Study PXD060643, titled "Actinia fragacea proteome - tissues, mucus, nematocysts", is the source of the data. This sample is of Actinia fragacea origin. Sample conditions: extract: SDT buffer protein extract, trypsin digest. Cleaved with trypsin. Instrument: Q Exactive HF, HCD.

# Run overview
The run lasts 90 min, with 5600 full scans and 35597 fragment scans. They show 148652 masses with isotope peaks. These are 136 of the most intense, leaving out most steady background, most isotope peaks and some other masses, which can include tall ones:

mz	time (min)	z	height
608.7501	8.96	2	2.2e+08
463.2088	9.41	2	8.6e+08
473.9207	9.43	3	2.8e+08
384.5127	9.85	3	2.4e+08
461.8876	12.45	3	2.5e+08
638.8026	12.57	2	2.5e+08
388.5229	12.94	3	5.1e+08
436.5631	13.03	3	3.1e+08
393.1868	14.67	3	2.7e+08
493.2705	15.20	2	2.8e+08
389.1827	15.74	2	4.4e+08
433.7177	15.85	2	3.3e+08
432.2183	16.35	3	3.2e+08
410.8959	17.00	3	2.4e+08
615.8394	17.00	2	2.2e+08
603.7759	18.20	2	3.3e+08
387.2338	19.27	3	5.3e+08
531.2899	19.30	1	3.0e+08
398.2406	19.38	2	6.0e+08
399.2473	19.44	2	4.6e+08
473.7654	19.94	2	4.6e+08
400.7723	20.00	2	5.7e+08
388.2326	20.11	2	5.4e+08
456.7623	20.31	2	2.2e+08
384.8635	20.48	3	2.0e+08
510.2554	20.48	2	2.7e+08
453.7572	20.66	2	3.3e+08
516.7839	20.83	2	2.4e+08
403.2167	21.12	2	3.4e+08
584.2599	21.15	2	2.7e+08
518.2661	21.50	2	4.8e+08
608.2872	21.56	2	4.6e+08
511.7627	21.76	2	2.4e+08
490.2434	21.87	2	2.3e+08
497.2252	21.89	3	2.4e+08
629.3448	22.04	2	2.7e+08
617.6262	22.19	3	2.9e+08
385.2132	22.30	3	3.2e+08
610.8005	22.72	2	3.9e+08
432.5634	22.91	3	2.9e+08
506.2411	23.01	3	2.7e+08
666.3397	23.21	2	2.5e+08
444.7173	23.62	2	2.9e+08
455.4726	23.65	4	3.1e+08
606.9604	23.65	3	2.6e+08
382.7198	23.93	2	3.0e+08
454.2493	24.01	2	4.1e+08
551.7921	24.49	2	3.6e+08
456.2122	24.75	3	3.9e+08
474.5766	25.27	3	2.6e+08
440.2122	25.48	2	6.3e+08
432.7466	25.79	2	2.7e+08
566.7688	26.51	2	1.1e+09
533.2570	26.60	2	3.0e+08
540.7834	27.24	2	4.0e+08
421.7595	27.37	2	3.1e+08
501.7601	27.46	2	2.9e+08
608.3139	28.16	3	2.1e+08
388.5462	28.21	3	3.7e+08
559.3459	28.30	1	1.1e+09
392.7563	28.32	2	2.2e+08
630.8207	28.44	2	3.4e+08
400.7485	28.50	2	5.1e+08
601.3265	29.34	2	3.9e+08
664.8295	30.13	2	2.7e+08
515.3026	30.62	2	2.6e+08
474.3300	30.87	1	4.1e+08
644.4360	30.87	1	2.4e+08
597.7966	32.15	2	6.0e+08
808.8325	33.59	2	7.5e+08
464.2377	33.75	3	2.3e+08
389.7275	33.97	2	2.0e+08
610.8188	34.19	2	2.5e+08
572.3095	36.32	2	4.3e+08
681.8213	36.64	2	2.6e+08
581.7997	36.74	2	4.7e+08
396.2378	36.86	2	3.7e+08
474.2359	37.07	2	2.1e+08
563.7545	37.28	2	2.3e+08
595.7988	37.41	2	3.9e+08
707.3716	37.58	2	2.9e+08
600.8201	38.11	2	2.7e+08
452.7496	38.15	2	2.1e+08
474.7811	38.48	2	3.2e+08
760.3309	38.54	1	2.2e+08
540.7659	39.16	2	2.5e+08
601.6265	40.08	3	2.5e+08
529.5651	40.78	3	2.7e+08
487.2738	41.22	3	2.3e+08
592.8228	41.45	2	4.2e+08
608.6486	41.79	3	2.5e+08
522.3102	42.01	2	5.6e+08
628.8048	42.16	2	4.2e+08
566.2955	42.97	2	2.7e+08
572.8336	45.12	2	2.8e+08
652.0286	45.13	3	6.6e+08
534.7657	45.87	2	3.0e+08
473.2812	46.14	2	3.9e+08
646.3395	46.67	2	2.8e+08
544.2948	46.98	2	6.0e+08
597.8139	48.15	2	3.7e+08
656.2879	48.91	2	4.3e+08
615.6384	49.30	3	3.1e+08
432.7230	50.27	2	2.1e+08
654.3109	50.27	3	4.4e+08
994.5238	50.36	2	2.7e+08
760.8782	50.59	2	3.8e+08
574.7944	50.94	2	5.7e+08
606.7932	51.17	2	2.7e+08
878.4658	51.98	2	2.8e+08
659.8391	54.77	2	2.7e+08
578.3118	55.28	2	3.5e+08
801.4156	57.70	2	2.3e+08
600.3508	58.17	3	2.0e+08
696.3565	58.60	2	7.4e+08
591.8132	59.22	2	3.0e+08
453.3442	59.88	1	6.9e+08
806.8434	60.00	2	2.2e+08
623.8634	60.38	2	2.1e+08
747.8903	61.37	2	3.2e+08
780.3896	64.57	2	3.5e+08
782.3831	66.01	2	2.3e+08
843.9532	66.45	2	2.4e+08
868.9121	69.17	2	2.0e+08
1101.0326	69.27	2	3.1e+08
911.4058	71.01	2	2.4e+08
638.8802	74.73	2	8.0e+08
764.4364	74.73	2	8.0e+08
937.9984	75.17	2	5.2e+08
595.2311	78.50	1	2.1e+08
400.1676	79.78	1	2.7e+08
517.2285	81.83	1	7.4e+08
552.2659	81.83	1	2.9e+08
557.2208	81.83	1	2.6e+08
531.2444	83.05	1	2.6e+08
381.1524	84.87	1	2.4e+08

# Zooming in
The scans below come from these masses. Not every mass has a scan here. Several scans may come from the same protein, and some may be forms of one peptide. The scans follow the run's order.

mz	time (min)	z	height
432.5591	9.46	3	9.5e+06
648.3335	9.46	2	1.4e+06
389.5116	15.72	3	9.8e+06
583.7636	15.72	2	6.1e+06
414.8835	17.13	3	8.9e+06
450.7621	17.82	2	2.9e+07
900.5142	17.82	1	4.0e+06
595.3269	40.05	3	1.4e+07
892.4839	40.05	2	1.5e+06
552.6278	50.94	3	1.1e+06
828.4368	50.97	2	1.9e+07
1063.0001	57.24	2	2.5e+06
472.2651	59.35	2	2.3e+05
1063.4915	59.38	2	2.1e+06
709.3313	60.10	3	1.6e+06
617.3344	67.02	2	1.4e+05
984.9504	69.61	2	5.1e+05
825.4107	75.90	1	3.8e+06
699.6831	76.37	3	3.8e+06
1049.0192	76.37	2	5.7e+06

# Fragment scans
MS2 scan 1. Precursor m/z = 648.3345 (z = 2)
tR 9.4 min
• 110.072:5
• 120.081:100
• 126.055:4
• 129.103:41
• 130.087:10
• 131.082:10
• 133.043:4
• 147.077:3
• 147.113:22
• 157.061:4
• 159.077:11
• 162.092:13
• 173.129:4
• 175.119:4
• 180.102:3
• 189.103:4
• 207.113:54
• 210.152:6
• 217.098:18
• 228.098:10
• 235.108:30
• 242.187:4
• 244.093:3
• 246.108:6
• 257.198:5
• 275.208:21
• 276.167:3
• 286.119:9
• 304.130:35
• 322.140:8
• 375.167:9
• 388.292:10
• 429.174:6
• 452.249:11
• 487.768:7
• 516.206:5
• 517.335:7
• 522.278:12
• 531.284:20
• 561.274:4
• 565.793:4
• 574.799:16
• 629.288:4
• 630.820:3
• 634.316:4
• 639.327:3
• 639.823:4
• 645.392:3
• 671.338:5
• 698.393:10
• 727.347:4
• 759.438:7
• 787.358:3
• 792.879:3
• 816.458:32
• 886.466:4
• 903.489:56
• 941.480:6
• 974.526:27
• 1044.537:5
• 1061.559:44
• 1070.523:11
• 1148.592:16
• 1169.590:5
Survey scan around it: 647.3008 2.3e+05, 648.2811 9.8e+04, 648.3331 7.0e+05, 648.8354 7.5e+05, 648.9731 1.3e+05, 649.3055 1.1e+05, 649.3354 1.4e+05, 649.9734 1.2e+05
Peak labels: y1 = 147.11, y2 = 275.21, y3 = 388.29, y4 = 517.34, y5 = 645.39, y6 = 759.44, y7 = 816.46, y8 = 903.49, y8++ = 452.25, y9 = 974.53, y9++ = 487.77, y10 = 1061.56, y10++ = 531.28, y11 = 1148.59, y11++ = 574.80, b2 = 235.11, b3 = 322.14, y1-H2O = 129.10, y1-NH3 = 130.09, y2-H2O = 257.20, y8-NH3 = 886.47, y10-NH3 = 1044.54, y10-H2O++ = 522.28, y11-H2O++ = 565.79, b2-H2O = 217.10, b3-H2O = 304.13, b4-H2O = 375.17, a2 = 207.11, p-H2O++ = 639.33, p-NH3++ = 639.82, internal SA-CO = 131.08, internal SA = 159.08, internal SSA-H2O = 228.10, internal IK = 242.19, internal SSA = 246.11, internal GNQE = 429.17, immonium F = 120.08
Suggested sequence: FSSASGNQEIKK
Confidence: 99%
From: SH3 domain-binding glutamic acid-rich-like protein (LOC116303176, A0A6P8INB4, Actinia tenebrosa)

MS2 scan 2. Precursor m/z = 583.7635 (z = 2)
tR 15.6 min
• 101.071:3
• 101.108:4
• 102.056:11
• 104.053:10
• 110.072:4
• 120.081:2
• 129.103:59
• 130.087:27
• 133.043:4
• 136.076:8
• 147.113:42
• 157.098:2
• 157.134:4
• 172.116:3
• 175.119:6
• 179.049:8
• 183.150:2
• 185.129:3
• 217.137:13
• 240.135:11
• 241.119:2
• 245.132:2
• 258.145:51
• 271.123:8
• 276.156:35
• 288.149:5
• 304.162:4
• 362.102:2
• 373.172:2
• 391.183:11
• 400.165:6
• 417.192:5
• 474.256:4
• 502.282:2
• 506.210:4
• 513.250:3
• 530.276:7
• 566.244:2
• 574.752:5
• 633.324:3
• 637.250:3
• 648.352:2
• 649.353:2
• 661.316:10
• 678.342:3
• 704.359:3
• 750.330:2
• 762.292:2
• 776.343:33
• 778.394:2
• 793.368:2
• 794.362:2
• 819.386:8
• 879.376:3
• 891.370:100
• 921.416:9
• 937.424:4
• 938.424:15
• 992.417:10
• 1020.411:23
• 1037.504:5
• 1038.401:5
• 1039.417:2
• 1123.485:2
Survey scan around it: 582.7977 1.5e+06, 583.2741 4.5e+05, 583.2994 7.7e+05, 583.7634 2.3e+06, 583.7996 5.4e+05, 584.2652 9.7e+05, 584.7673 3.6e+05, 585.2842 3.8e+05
Peak labels: y1 = 147.11, y2 = 276.16, y3 = 391.18, y4 = 506.21, y5 = 637.25, y6 = 750.33, y7 = 879.38, b2 = 288.15, b3 = 417.19, b4 = 530.28, b5 = 661.32, b6 = 776.34, b7 = 891.37, b8 = 1020.41, y1-H2O = 129.10, y1-NH3 = 130.09, y2-H2O = 258.15, y3-H2O = 373.17, b2-NH3 = 271.12, b3-NH3 = 400.17, b4-NH3 = 513.25, a4 = 502.28, a5 = 633.32, a8 = 992.42, p-H2O++ = 574.75, internal LM-CO = 217.14, internal LM = 245.13, internal MDD = 362.10, immonium K = 101.11, immonium E = 102.06, immonium M = 104.05
Suggested sequence: MRELMDDEK
Confidence: 99%
From: SH3 domain-binding glutamic acid-rich-like protein (LOC116303176, A0A6P8INB4, Actinia tenebrosa)

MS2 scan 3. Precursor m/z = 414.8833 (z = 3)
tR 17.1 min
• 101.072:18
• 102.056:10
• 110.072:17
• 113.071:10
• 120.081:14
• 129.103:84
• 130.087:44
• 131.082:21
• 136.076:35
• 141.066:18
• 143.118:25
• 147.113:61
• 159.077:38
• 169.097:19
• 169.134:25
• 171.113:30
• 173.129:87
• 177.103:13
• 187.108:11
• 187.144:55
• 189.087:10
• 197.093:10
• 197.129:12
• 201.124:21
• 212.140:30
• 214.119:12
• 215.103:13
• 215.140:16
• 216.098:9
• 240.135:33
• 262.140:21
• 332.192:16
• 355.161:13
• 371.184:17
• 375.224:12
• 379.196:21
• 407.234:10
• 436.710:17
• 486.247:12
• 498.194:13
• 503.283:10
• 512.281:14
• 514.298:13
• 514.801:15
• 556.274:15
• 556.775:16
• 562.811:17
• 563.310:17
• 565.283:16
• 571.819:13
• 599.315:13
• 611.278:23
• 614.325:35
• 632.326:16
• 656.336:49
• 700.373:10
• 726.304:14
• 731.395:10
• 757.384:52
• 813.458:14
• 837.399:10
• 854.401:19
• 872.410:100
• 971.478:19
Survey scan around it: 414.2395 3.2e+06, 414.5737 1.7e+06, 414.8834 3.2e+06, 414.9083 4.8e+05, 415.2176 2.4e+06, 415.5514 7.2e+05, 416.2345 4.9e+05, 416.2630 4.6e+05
Peak labels: none
Suggested sequence: none found

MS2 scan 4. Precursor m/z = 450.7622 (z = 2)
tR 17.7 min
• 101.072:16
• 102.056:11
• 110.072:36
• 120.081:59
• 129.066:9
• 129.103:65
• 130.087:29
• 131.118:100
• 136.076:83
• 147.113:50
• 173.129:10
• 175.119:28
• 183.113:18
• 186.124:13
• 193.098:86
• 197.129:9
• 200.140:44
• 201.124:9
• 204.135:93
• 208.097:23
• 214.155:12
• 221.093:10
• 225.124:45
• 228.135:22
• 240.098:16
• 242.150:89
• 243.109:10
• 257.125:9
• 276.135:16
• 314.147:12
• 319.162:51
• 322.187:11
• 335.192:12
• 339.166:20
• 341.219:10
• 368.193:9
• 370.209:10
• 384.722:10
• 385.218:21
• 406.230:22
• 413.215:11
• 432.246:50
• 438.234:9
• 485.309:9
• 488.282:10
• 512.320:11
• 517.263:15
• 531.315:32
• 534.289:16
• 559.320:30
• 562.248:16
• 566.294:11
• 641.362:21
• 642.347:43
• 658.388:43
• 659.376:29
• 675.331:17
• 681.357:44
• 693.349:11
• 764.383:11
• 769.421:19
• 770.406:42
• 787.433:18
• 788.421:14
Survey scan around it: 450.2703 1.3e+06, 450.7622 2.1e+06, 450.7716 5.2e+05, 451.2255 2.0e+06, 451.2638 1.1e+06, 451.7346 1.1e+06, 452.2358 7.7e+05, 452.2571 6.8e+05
Peak labels: y1 = 147.11, y2 = 204.14, y3 = 319.16, y4 = 432.25, y5 = 531.32, y6 = 659.38, y7 = 787.43, b2 = 242.15, b3 = 370.21, y1-H2O = 129.10, y1-NH3 = 130.09, y2-H2O = 186.12, y6-H2O = 641.36, y6-NH3 = 642.35, y7-H2O = 769.42, y7-NH3 = 770.41, y7-H2O++ = 385.22, b2-NH3 = 225.12, a2 = 214.16, immonium Q = 101.07
Suggested sequence: IQQVLDGK
Confidence: 99%
From: SH3 domain-binding glutamic acid-rich-like protein (LOC116303176, A0A6P8INB4, Actinia tenebrosa)
Further peaks fit a co-eluting peptide: NLLADNDK [z=2] - b2 = 228.14, b3 = 341.22, y5 = 562.25, y6 = 675.33, y7 = 788.42

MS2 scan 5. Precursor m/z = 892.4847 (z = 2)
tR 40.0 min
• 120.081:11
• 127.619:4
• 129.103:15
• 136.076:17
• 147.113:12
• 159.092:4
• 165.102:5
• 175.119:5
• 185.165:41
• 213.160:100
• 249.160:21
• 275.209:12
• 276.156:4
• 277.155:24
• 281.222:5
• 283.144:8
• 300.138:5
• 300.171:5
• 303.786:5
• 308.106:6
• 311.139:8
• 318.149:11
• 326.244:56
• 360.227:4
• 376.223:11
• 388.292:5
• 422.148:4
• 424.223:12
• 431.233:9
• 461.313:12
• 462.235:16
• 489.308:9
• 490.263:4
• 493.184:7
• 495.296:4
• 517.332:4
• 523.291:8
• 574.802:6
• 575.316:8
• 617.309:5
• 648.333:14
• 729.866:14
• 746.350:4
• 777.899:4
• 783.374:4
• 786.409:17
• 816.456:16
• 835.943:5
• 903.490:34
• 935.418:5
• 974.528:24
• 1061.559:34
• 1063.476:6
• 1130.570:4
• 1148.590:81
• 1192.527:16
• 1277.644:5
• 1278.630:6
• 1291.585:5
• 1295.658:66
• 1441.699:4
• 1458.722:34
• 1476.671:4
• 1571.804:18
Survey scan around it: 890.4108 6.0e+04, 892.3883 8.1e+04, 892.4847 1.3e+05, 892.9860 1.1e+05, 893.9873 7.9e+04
Against scan 1, the neutral mass is about 488.30 Da heavier. Shared peaks include scan 1's y3, y4, y7, y8, y9, y10, y11 and y11++.
Peak labels: y1 = 147.11, y2 = 275.21, y3 = 388.29, y4 = 517.33, y7 = 816.46, y8 = 903.49, y9 = 974.53, y10 = 1061.56, y11 = 1148.59, y11++ = 574.80, y12 = 1295.66, y12++ = 648.33, y13 = 1458.72, y13++ = 729.87, y14 = 1571.80, y14++ = 786.41, y15++ = 835.94, b2 = 213.16, b3 = 326.24, b4 = 489.31, y1-H2O = 129.10, y12-H2O = 1277.64, y12-NH3 = 1278.63, y13-NH3 = 1441.70, y14-NH3++ = 777.90, a2 = 185.17, a4 = 461.31, internal LY-CO = 249.16, internal LY = 277.16, internal YF-CO = 283.14, internal YF = 311.14, internal VLY = 376.22, internal LYF = 424.22, internal VLYF = 523.29, immonium F = 120.08, immonium Y = 136.08
Suggested sequence: IVLYFSSASGNQEIKK
Confidence: 99%
From: SH3 domain-binding glutamic acid-rich-like protein (LOC116303176, A0A6P8INB4, Actinia tenebrosa)

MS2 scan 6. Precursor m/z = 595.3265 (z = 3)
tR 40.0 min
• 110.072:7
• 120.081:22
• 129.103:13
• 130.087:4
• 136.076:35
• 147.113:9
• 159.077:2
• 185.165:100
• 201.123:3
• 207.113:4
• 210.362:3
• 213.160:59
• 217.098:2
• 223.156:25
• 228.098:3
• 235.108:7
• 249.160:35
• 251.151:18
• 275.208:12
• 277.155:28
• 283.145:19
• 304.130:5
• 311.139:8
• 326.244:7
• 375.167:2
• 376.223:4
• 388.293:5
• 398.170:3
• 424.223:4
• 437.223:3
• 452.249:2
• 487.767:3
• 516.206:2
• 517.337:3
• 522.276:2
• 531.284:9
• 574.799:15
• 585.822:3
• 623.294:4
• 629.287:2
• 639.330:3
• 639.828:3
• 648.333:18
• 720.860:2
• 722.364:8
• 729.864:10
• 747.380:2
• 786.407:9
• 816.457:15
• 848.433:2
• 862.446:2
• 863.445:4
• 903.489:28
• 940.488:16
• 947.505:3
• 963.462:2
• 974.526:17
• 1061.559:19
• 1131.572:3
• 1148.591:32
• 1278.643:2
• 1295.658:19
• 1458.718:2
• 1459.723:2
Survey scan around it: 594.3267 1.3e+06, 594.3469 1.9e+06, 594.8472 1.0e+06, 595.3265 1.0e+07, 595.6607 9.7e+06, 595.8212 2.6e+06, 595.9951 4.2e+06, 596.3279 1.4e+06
Same neutral mass as scan 5, in a different charge state and at about the same time. The peaks in common include that scan's y10, y11, y11++, y12, y12++, y13, y13++ and y14++.
Peak labels: y1 = 147.11, y2 = 275.21, y3 = 388.29, y4 = 517.34, y7 = 816.46, y8 = 903.49, y8++ = 452.25, y9 = 974.53, y9++ = 487.77, y10 = 1061.56, y10++ = 531.28, y11 = 1148.59, y11++ = 574.80, y12 = 1295.66, y12++ = 648.33, y13 = 1458.72, y13++ = 729.86, y14++ = 786.41, b2 = 213.16, b3 = 326.24, y1-H2O = 129.10, y1-NH3 = 130.09, y10-H2O++ = 522.28, y11-NH3 = 1131.57, y12-NH3 = 1278.64, y12-H2O++ = 639.33, y13-H2O++ = 720.86, a2 = 185.17, internal SA = 159.08, internal FS-CO = 207.11, internal FS-H2O = 217.10, internal FS = 235.11, internal LY-CO = 249.16, internal LY = 277.16, internal YF-CO = 283.15, internal YF = 311.14, internal VLY = 376.22, internal YFS = 398.17, internal LYF = 424.22, immonium F = 120.08, immonium Y = 136.08, y12-H2O++ iso1 = 639.83, y13 iso1 = 1459.72
Suggested sequence: IVLYFSSASGNQEIKK
Confidence: 99%
From: SH3 domain-binding glutamic acid-rich-like protein (LOC116303176, A0A6P8INB4, Actinia tenebrosa)

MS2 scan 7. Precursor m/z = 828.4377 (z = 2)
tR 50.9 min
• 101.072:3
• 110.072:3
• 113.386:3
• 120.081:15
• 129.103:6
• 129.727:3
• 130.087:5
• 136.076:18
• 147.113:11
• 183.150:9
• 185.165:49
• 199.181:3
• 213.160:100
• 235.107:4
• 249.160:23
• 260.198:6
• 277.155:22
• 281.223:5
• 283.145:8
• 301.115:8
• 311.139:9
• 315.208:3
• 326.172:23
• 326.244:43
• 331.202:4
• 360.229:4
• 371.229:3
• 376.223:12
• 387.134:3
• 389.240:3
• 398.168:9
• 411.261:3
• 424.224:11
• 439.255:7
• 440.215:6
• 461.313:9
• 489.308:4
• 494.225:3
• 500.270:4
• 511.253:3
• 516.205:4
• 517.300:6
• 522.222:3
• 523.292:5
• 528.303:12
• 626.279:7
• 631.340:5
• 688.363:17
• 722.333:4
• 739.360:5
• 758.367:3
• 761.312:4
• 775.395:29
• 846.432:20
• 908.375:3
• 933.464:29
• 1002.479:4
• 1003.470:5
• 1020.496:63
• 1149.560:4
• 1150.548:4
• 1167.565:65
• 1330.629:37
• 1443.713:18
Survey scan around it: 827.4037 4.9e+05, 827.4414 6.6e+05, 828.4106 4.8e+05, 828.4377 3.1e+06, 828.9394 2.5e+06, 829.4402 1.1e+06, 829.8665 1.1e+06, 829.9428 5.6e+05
Relative to scan 5, the neutral mass is about 128.09 Da lighter. Shared peaks include scan 5's b2, b3, b4 and y1. Shifted by that mass: that scan's y3 to 260.20 (y2 here), y4 to 389.24 (y3 here), y7 to 688.36 (y6 here), y8 to 775.40 (y7 here), y9 to 846.43 (y8 here).
Peak labels: y1 = 147.11, y2 = 260.20, y3 = 389.24, y4 = 517.30, y5 = 631.34, y6 = 688.36, y7 = 775.40, y8 = 846.43, y9 = 933.46, y10 = 1020.50, y11 = 1167.57, y12 = 1330.63, y13 = 1443.71, b2 = 213.16, b3 = 326.24, b4 = 489.31, y1-H2O = 129.10, y1-NH3 = 130.09, y3-H2O = 371.23, y4-NH3 = 500.27, y7-NH3 = 758.37, y10-H2O = 1002.48, y10-NH3 = 1003.47, y11-H2O = 1149.56, y11-NH3 = 1150.55, a2 = 185.17, a4 = 461.31, internal FS = 235.11, internal LY-CO = 249.16, internal LY = 277.16, internal YF-CO = 283.15, internal YF = 311.14, internal VLY = 376.22, internal YFS = 398.17, internal LYF = 424.22, internal LYFS = 511.25, internal VLYF = 523.29, immonium Q = 101.07, immonium F = 120.08, immonium Y = 136.08
Suggested sequence: IVLYFSSASGNQEIK
Confidence: 99%
From: SH3 domain-binding glutamic acid-rich-like protein (LOC116303176, A0A6P8INB4, Actinia tenebrosa)

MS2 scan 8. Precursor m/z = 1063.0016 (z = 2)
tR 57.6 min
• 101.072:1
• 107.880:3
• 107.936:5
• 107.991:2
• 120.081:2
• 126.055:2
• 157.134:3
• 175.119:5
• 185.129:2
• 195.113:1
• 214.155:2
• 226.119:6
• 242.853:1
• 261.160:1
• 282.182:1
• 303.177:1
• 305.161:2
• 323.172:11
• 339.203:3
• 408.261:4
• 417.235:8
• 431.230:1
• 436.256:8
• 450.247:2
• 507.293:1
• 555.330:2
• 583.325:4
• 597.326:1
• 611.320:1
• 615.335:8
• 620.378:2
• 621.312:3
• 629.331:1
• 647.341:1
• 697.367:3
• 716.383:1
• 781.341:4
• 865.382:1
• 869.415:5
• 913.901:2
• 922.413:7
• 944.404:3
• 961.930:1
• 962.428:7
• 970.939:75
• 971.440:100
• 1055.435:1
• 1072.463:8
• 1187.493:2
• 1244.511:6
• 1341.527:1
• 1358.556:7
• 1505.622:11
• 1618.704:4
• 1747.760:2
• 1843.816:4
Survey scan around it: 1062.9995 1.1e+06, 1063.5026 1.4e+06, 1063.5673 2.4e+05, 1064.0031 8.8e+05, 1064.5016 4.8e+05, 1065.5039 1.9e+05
Peak labels: y1 = 175.12, y2 = 303.18, y3 = 450.25, y5 = 621.31, y6 = 781.34, y7 = 944.40, y8 = 1072.46, y9 = 1187.49, y10 = 1244.51, y11 = 1358.56, y12 = 1505.62, y13 = 1618.70, y15 = 1843.82, y15++ = 922.41, y16++ = 970.94, b2 = 185.13, b3 = 282.18, b5 = 507.29, b6 = 620.38, y8-NH3 = 1055.44, y11-NH3 = 1341.53, y15-NH3++ = 913.90, y16-H2O++ = 961.93, y16-NH3++ = 962.43, a2 = 157.13, internal PP = 195.11, internal PQ = 226.12, internal IF = 261.16, internal PPQ = 323.17, internal PQI = 339.20, internal LPPQ = 436.26, internal PPQIF = 583.33, internal PPQIFN = 697.37, immonium Q = 101.07, immonium F = 120.08, y16++ iso1 = 971.44
Suggested sequence: ALPPQIFNGDQYC[Carbamidomethyl]GNFQR
Confidence: 99%
From: SH3 domain-binding glutamic acid-rich-like protein (LOC116303176, A0A6P8INB4, Actinia tenebrosa)

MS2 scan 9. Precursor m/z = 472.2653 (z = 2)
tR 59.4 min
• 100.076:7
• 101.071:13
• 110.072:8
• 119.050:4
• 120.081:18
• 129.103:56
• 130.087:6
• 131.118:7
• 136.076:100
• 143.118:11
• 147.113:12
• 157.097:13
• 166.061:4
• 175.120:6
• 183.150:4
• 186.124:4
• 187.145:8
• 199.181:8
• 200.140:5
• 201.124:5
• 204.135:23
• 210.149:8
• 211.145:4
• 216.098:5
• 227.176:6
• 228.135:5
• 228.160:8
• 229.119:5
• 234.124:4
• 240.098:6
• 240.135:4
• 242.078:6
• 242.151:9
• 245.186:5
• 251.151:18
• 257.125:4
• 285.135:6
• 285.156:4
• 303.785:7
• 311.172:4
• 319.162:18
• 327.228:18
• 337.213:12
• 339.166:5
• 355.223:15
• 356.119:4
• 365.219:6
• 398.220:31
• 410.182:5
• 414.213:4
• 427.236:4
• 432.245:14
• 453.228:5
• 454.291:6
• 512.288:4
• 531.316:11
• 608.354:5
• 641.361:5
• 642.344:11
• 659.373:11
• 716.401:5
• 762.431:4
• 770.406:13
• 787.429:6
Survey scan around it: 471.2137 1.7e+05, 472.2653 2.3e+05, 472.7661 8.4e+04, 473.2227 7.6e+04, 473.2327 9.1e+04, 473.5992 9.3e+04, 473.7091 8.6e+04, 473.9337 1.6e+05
Compared with scan 4, this peptide measures about 43.01 Da heavier. Shared peaks include that scan's y1, y2, y3, y4, y5, y6 and y7. Shifted by that mass: scan 4's b2 to 285.16.
Peak labels: y1 = 147.11, y2 = 204.14, y3 = 319.16, y4 = 432.25, y5 = 531.32, y6 = 659.37, y7 = 787.43, b1 = 157.10, b2 = 285.16, b4 = 512.29, y1-NH3 = 130.09, y2-H2O = 186.12, y6-H2O = 641.36, y6-NH3 = 642.34, y7-NH3 = 770.41, a1 = 129.10, immonium Q = 101.07
Suggested sequence: [Carbamyl]-IQQVLDGK
Confidence: 90%
From: SH3 domain-binding glutamic acid-rich-like protein (LOC116303176, A0A6P8INB4, Actinia tenebrosa)

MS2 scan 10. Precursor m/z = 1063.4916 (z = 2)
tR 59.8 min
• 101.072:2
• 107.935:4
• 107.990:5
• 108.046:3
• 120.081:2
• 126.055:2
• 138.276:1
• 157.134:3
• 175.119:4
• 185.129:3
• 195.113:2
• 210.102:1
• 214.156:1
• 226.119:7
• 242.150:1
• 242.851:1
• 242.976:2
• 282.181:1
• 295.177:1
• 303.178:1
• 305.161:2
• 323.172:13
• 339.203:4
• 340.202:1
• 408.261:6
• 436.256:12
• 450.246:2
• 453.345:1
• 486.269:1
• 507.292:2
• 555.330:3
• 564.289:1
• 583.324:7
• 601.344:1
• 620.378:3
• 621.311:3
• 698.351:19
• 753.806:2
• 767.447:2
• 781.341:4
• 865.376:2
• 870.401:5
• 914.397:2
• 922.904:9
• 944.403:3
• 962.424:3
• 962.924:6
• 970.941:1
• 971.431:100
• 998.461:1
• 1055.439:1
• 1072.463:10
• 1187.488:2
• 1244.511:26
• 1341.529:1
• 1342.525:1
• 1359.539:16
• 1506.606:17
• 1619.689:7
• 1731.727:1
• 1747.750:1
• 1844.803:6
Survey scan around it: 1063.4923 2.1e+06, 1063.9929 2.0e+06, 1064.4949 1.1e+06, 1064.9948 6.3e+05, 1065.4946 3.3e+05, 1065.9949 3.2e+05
Compared with scan 8, the neutral mass is about 0.98 Da heavier. Recurring here: that scan's y2, y3, y5, y6, y7, y8, y9 and y10. Moved by the same mass, divided by the ion's charge: scan 8's y11 to 1359.54, y12 to 1506.61, y13 to 1619.69, y15 to 1844.80, y15++ to 922.90.
Peak labels: y1 = 175.12, y2 = 303.18, y3 = 450.25, y4 = 564.29, y5 = 621.31, y6 = 781.34, y7 = 944.40, y8 = 1072.46, y9 = 1187.49, y10 = 1244.51, y11 = 1359.54, y12 = 1506.61, y12++ = 753.81, y13 = 1619.69, y14 = 1747.75, y15 = 1844.80, y15++ = 922.90, y16++ = 971.43, b2 = 185.13, b3 = 282.18, b5 = 507.29, b6 = 620.38, b7 = 767.45, y8-NH3 = 1055.44, y11-H2O = 1341.53, y14-H2O++ = 865.38, y15-NH3++ = 914.40, y16-H2O++ = 962.42, y16-NH3++ = 962.92, a2 = 157.13, internal PP = 195.11, internal QI-CO = 214.16, internal PQ = 226.12, internal QI = 242.15, internal PPQ = 323.17, internal PQI = 339.20, internal LPPQ = 436.26, internal PQIF = 486.27, internal PPQIF = 583.32, internal PPQIFN[Deamidated] = 698.35, immonium Q = 101.07, immonium F = 120.08, y11-H2O iso1 = 1342.53
Suggested sequence: ALPPQIFN[Deamidated]GDQYC[Carbamidomethyl]GNFQR
Confidence: 99%
From: SH3 domain-binding glutamic acid-rich-like protein (LOC116303176, A0A6P8INB4, Actinia tenebrosa)

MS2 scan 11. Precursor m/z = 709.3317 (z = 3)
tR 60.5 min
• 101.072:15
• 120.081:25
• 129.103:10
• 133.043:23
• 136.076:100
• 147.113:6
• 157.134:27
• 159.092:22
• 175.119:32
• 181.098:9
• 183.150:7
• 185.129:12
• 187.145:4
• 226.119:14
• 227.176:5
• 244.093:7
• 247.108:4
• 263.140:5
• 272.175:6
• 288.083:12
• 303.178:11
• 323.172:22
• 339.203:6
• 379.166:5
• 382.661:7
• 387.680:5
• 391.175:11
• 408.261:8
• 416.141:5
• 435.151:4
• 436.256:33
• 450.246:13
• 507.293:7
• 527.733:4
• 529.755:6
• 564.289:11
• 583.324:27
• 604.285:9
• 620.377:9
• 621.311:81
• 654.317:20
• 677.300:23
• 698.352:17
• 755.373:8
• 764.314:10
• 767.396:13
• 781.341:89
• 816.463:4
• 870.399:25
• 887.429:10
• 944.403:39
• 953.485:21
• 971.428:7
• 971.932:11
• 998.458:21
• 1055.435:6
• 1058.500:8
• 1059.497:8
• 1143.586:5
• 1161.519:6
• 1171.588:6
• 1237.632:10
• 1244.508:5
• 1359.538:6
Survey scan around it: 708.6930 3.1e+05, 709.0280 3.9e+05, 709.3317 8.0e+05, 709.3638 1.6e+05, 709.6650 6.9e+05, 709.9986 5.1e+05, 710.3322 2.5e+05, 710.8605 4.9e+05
The same neutral mass as scan 10, in a different charge state. Shared peaks include that scan's y3, y4, y5, y6, y7, y10, y11 and y16++.
Peak labels: y1 = 175.12, y2 = 303.18, y3 = 450.25, y4 = 564.29, y5 = 621.31, y6 = 781.34, y6++ = 391.18, y7 = 944.40, y10 = 1244.51, y11 = 1359.54, y16++ = 971.43, b2 = 185.13, b5 = 507.29, b6 = 620.38, y5-NH3 = 604.29, y6-NH3 = 764.31, y6-NH3++ = 382.66, y8-NH3 = 1055.44, a2 = 157.13, internal PQ = 226.12, internal DQ = 244.09, internal N[Deamidated]GD = 288.08, internal PPQ = 323.17, internal PQI = 339.20, internal N[Deamidated]GDQ = 416.14, internal FN[Deamidated]GD = 435.15, internal LPPQ = 436.26, internal PPQIF = 583.32, internal PPQIFN[Deamidated] = 698.35, immonium Q = 101.07, immonium F = 120.08, immonium C(cam) = 133.04, immonium Y = 136.08, y16++ iso1 = 971.93
Suggested sequence: ALPPQIFN[Deamidated]GDQYC[Carbamidomethyl]GNFQR
Confidence: 98%
From: SH3 domain-binding glutamic acid-rich-like protein (LOC116303176, A0A6P8INB4, Actinia tenebrosa)

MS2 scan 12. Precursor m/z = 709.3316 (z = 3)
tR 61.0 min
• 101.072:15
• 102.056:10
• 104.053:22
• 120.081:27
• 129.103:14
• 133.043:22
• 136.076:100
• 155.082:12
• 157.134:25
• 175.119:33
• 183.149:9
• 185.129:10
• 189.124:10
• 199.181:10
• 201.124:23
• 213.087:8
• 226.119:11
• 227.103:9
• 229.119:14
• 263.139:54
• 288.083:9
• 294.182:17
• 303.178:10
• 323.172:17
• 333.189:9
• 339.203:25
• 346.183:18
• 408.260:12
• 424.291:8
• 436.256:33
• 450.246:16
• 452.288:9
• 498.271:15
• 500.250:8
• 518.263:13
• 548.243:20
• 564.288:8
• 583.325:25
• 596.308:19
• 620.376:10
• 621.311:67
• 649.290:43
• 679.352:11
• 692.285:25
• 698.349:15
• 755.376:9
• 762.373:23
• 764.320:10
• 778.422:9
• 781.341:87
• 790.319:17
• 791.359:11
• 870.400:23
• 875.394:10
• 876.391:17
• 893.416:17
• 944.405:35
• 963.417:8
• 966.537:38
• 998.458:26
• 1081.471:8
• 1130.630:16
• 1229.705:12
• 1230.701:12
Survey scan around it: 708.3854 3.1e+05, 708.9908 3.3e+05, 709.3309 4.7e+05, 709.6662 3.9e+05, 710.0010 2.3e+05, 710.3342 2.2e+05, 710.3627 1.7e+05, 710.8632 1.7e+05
The same precursor as scan 11. Shared peaks include that scan's b6, y1, y2, y3, y4, y5, y6 and y7.
Peak labels: y1 = 175.12, y2 = 303.18, y3 = 450.25, y4 = 564.29, y5 = 621.31, y6 = 781.34, y7 = 944.41, b2 = 185.13, b6 = 620.38, y6-NH3 = 764.32, a2 = 157.13, internal N[Deamidated]GD = 288.08, internal PPQ = 323.17, internal PQI = 339.20, internal LPPQ = 436.26, internal PPQIF = 583.33, internal PPQIFN[Deamidated] = 698.35, immonium Q = 101.07, immonium F = 120.08, immonium C(cam) = 133.04, immonium Y = 136.08
Suggested sequence: ALPPQIFN[Deamidated]GDQYC[Carbamidomethyl]GNFQR
Confidence: 85%
Runners-up: ALPPQIFNGDQ[Deamidated]YC[Carbamidomethyl]GNFQR, probability 5%
From: SH3 domain-binding glutamic acid-rich-like protein (LOC116303176, A0A6P8INB4, Actinia tenebrosa)

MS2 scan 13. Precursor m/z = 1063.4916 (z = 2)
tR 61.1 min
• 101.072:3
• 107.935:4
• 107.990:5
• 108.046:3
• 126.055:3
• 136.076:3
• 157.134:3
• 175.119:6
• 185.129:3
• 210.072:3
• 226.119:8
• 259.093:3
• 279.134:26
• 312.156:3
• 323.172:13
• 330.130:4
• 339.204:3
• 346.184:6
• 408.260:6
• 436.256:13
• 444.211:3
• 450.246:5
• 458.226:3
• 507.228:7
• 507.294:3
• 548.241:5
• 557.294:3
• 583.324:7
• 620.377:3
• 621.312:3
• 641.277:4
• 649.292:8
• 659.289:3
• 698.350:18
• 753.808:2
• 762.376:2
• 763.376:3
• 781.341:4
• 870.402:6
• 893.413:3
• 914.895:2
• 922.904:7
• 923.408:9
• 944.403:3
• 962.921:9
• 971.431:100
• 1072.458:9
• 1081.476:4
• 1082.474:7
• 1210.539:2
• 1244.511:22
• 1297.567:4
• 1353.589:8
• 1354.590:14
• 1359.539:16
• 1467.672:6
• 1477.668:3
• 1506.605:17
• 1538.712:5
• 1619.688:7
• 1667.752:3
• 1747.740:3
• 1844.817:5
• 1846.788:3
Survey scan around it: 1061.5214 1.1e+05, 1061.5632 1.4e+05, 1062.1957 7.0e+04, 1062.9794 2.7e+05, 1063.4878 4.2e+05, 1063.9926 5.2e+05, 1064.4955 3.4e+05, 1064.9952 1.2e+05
Same precursor as scan 10. Shared peaks include that scan's y11, y12, y12++, y13, y14, y15, y15++ and y16++.
Peak labels: y1 = 175.12, y3 = 450.25, y5 = 621.31, y6 = 781.34, y7 = 944.40, y8 = 1072.46, y10 = 1244.51, y11 = 1359.54, y12 = 1506.61, y12++ = 753.81, y13 = 1619.69, y14 = 1747.74, y15 = 1844.82, y15++ = 922.90, y16++ = 971.43, b2 = 185.13, b5 = 507.29, b6 = 620.38, y16-NH3++ = 962.92, a2 = 157.13, internal PQ = 226.12, internal PPQ = 323.17, internal PQI = 339.20, internal LPPQ = 436.26, internal PPQIF = 583.32, internal PPQIFN[Deamidated] = 698.35, immonium Q = 101.07, immonium Y = 136.08, y15++ iso1 = 923.41
Suggested sequence: ALPPQIFN[Deamidated]GDQYC[Carbamidomethyl]GNFQR
Confidence: 99%
From: SH3 domain-binding glutamic acid-rich-like protein (LOC116303176, A0A6P8INB4, Actinia tenebrosa)

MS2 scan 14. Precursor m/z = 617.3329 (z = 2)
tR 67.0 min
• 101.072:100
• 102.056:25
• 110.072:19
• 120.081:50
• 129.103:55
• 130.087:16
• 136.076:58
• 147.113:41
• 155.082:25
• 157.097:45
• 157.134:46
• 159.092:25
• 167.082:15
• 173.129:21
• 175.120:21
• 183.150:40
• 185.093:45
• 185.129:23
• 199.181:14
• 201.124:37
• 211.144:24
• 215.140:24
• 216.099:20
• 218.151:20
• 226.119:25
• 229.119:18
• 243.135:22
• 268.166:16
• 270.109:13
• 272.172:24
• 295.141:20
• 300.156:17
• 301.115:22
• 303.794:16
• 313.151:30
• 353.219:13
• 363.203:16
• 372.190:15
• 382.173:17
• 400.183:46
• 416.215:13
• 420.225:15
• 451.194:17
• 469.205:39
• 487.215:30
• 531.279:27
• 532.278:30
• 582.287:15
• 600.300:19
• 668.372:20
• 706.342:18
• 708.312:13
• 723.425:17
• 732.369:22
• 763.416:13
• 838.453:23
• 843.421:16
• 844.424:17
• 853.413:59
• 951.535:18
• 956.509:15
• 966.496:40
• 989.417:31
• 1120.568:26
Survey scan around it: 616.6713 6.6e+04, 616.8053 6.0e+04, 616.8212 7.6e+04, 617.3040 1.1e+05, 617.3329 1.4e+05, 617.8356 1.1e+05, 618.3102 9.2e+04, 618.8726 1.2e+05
Peak labels: y1 = 147.11, y2 = 218.15, y6 = 706.34, y7 = 853.41, y8 = 966.50, y9++ = 532.28, y10 = 1120.57, b3 = 268.17, y1-H2O = 129.10, y1-NH3 = 130.09, y2-NH3 = 201.12, immonium E = 102.06, immonium F = 120.08
Suggested sequence: IGPLFEDLMAK
Confidence: 99%
From: Uncharacterized protein C8orf34 homolog isoform X1 (LOC116297646, A0A6P8I9G2, Actinia tenebrosa)

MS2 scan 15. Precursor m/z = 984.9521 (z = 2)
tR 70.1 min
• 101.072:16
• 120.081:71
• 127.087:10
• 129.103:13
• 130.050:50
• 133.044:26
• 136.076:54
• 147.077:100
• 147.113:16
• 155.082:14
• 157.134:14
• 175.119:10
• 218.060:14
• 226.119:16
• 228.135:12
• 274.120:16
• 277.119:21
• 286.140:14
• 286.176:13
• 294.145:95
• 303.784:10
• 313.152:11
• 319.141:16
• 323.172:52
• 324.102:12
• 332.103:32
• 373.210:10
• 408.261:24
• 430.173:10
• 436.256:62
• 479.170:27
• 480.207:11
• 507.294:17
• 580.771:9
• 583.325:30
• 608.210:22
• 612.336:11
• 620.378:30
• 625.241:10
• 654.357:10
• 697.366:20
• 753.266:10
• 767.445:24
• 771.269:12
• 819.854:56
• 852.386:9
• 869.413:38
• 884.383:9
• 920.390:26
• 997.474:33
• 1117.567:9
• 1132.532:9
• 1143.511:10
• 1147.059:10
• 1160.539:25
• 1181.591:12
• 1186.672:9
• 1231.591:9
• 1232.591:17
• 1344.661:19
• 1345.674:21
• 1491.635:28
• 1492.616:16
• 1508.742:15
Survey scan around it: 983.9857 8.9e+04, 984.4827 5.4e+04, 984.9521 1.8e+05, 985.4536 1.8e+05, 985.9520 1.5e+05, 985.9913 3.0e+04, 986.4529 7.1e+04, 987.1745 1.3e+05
Relative to scan 8, this peptide measures about 156.10 Da lighter. The peaks in common include that scan's b5 and b6. Moved by the same mass: that scan's y2 to 147.08 (y1 here), y3 to 294.15 (y2 here), y6 to 625.24 (y5 here).
Peak labels: y1 = 147.08, y2 = 294.15, y5 = 625.24, b5 = 507.29, b6 = 620.38, b7 = 767.45, b11 = 1181.59, b12 = 1344.66, y1-NH3 = 130.05, y2-NH3 = 277.12, y5-NH3 = 608.21, a2 = 157.13, internal FNG = 319.14, internal PPQ = 323.17, internal C[Carbamidomethyl]GN = 332.10, internal LPPQ = 436.26, internal C[Carbamidomethyl]GNF = 479.17, internal PPQIF = 583.33, internal PPQIFN = 697.37, immonium Q = 101.07, immonium F = 120.08, immonium C(cam) = 133.04, immonium Y = 136.08, b12 iso1 = 1345.67
Suggested sequence: ALPPQIFNGDQYC[Carbamidomethyl]GNFQ
Confidence: 90%
From: SH3 domain-binding glutamic acid-rich-like protein (LOC116303176, A0A6P8INB4, Actinia tenebrosa)

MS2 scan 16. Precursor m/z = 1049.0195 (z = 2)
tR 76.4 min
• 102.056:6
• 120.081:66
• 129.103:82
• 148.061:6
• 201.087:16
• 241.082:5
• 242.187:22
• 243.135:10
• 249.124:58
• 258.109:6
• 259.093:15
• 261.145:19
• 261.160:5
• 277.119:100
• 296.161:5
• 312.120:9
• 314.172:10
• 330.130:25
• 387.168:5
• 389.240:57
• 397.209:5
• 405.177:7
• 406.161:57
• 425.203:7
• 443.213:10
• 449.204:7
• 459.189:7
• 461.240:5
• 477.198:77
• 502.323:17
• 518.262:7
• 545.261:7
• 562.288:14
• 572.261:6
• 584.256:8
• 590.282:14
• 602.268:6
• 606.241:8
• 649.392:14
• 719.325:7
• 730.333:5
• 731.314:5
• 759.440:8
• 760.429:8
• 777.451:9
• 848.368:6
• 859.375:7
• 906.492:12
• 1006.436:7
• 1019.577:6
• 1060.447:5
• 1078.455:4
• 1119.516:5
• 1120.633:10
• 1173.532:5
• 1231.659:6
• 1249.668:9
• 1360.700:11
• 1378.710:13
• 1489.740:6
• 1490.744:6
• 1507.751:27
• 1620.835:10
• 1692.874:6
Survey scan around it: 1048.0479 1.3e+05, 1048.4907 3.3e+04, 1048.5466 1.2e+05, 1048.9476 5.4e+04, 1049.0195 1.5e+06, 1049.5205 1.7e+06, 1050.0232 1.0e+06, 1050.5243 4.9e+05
Peak labels: y1 = 148.06, y2 = 261.15, y3 = 389.24, y4 = 502.32, y5 = 649.39, y6 = 777.45, y7 = 906.49, y8 = 1019.58, y9 = 1120.63, y10 = 1249.67, y11 = 1378.71, y12 = 1507.75, y13 = 1620.84, b2 = 277.12, b3 = 406.16, b4 = 477.20, b5 = 590.28, b6 = 719.33, b7 = 848.37, b9 = 1078.46, y2-H2O = 243.14, y6-H2O = 759.44, y6-NH3 = 760.43, y10-H2O = 1231.66, y11-H2O = 1360.70, y12-H2O = 1489.74, b4-H2O = 459.19, b9-H2O = 1060.45, b10-H2O = 1173.53, a2 = 249.12, a4 = 449.20, a5 = 562.29, internal EA = 201.09, internal EE-H2O = 241.08, internal LK = 242.19, internal EQ = 258.11, internal EE = 259.09, internal FL = 261.16, internal EAI-H2O = 296.16, internal EEA-H2O = 312.12, internal EAI = 314.17, internal EEA = 330.13, internal EQF-H2O = 387.17, internal EQF = 405.18, internal EEAI = 443.21, internal LEQF = 518.26, immonium E = 102.06, immonium F = 120.08, y12-H2O iso1 = 1490.74
Suggested sequence: FEEAIEEETLEQFLKLE
Confidence: 99%
From: SH3 domain-binding glutamic acid-rich-like protein (LOC116303176, A0A6P8INB4, Actinia tenebrosa)

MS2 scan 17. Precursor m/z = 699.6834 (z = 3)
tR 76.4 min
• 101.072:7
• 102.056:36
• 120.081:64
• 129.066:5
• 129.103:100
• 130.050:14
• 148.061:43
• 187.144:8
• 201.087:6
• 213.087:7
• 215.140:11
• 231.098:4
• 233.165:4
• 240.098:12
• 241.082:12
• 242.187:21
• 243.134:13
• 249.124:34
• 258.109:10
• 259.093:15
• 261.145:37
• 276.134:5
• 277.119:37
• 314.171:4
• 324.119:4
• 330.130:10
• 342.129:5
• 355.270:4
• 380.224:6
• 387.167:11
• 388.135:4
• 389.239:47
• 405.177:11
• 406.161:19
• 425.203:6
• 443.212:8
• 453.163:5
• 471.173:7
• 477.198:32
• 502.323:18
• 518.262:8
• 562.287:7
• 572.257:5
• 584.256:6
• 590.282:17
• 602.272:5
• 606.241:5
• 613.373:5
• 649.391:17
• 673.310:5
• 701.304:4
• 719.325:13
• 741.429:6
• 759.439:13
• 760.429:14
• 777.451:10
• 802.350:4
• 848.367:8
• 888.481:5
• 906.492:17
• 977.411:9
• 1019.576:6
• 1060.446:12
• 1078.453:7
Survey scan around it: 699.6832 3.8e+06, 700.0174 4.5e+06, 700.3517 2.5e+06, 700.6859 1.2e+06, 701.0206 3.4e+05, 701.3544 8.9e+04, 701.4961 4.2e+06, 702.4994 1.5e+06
The same neutral mass as scan 16, at another charge and at about the same time. Shared peaks include scan 16's y1, y2, y3, y4, y5, y6, y7 and y8.
Peak labels: y1 = 148.06, y2 = 261.15, y3 = 389.24, y4 = 502.32, y5 = 649.39, y6 = 777.45, y7 = 906.49, y8 = 1019.58, b2 = 277.12, b3 = 406.16, b4 = 477.20, b5 = 590.28, b6 = 719.33, b7 = 848.37, b8 = 977.41, b9 = 1078.45, y1-H2O = 130.05, y2-H2O = 243.13, y6-H2O = 759.44, y6-NH3 = 760.43, y6-H2O++ = 380.22, y7-H2O = 888.48, b9-H2O = 1060.45, a2 = 249.12, a5 = 562.29, internal TL-CO = 187.14, internal EA = 201.09, internal ET-H2O = 213.09, internal TL = 215.14, internal ET = 231.10, internal EQ-H2O = 240.10, internal EE-H2O = 241.08, internal LK = 242.19, internal EQ = 258.11, internal EE = 259.09, internal QF = 276.13, internal EAI = 314.17, internal EEA = 330.13, internal LKL = 355.27, internal EQF-H2O = 387.17, internal EEE = 388.14, internal EQF = 405.18, internal EEAI = 443.21, internal LEQF = 518.26, immonium Q = 101.07, immonium E = 102.06, immonium F = 120.08
Suggested sequence: FEEAIEEETLEQFLKLE
Confidence: 99%
From: SH3 domain-binding glutamic acid-rich-like protein (LOC116303176, A0A6P8INB4, Actinia tenebrosa)

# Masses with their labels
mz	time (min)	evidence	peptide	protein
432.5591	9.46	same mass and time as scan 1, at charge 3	FSSASGNQEIKK	SH3 domain-binding glutamic acid-rich-like protein (A0A6P8INB4)
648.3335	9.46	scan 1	FSSASGNQEIKK	SH3 domain-binding glutamic acid-rich-like protein (A0A6P8INB4)
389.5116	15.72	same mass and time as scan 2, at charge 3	MRELMDDEK	SH3 domain-binding glutamic acid-rich-like protein (A0A6P8INB4)
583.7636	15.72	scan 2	MRELMDDEK	SH3 domain-binding glutamic acid-rich-like protein (A0A6P8INB4)
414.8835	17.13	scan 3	unassigned	-
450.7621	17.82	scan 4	IQQVLDGK	SH3 domain-binding glutamic acid-rich-like protein (A0A6P8INB4)
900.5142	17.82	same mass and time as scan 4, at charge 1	IQQVLDGK	SH3 domain-binding glutamic acid-rich-like protein (A0A6P8INB4)
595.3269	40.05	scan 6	IVLYFSSASGNQEIKK	SH3 domain-binding glutamic acid-rich-like protein (A0A6P8INB4)
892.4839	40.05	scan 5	IVLYFSSASGNQEIKK	SH3 domain-binding glutamic acid-rich-like protein (A0A6P8INB4)
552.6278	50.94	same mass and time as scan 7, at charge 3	IVLYFSSASGNQEIK	SH3 domain-binding glutamic acid-rich-like protein (A0A6P8INB4)
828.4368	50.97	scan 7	IVLYFSSASGNQEIK	SH3 domain-binding glutamic acid-rich-like protein (A0A6P8INB4)
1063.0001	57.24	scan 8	ALPPQIFNGDQYC[Carbamidomethyl]GNFQR	SH3 domain-binding glutamic acid-rich-like protein (A0A6P8INB4)
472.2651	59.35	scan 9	[Carbamyl]-IQQVLDGK	SH3 domain-binding glutamic acid-rich-like protein (A0A6P8INB4)
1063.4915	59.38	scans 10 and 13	ALPPQIFN[Deamidated]GDQYC[Carbamidomethyl]GNFQR	SH3 domain-binding glutamic acid-rich-like protein (A0A6P8INB4)
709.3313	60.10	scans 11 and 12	ALPPQIFN[Deamidated]GDQYC[Carbamidomethyl]GNFQR	SH3 domain-binding glutamic acid-rich-like protein (A0A6P8INB4)
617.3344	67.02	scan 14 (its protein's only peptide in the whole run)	IGPLFEDLMAK	Uncharacterized protein C8orf34 homolog isoform X1 (A0A6P8I9G2) (rests on one peptide)
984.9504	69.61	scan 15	ALPPQIFNGDQYC[Carbamidomethyl]GNFQ	SH3 domain-binding glutamic acid-rich-like protein (A0A6P8INB4)
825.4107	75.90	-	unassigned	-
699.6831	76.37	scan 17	FEEAIEEETLEQFLKLE	SH3 domain-binding glutamic acid-rich-like protein (A0A6P8INB4)
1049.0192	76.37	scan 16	FEEAIEEETLEQFLKLE	SH3 domain-binding glutamic acid-rich-like protein (A0A6P8INB4)

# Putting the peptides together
- Scans 1, 2, 4, 5, 6, 7, 8, 9, 10, 11, 12, 13, 15, 16 and 17: 8 peptides of SH3 domain-binding glutamic acid-rich-like protein (LOC116303176, A0A6P8INB4, Actinia tenebrosa). These scans cover residues 5-20, 25-32 and 51-94 of its 94 residues.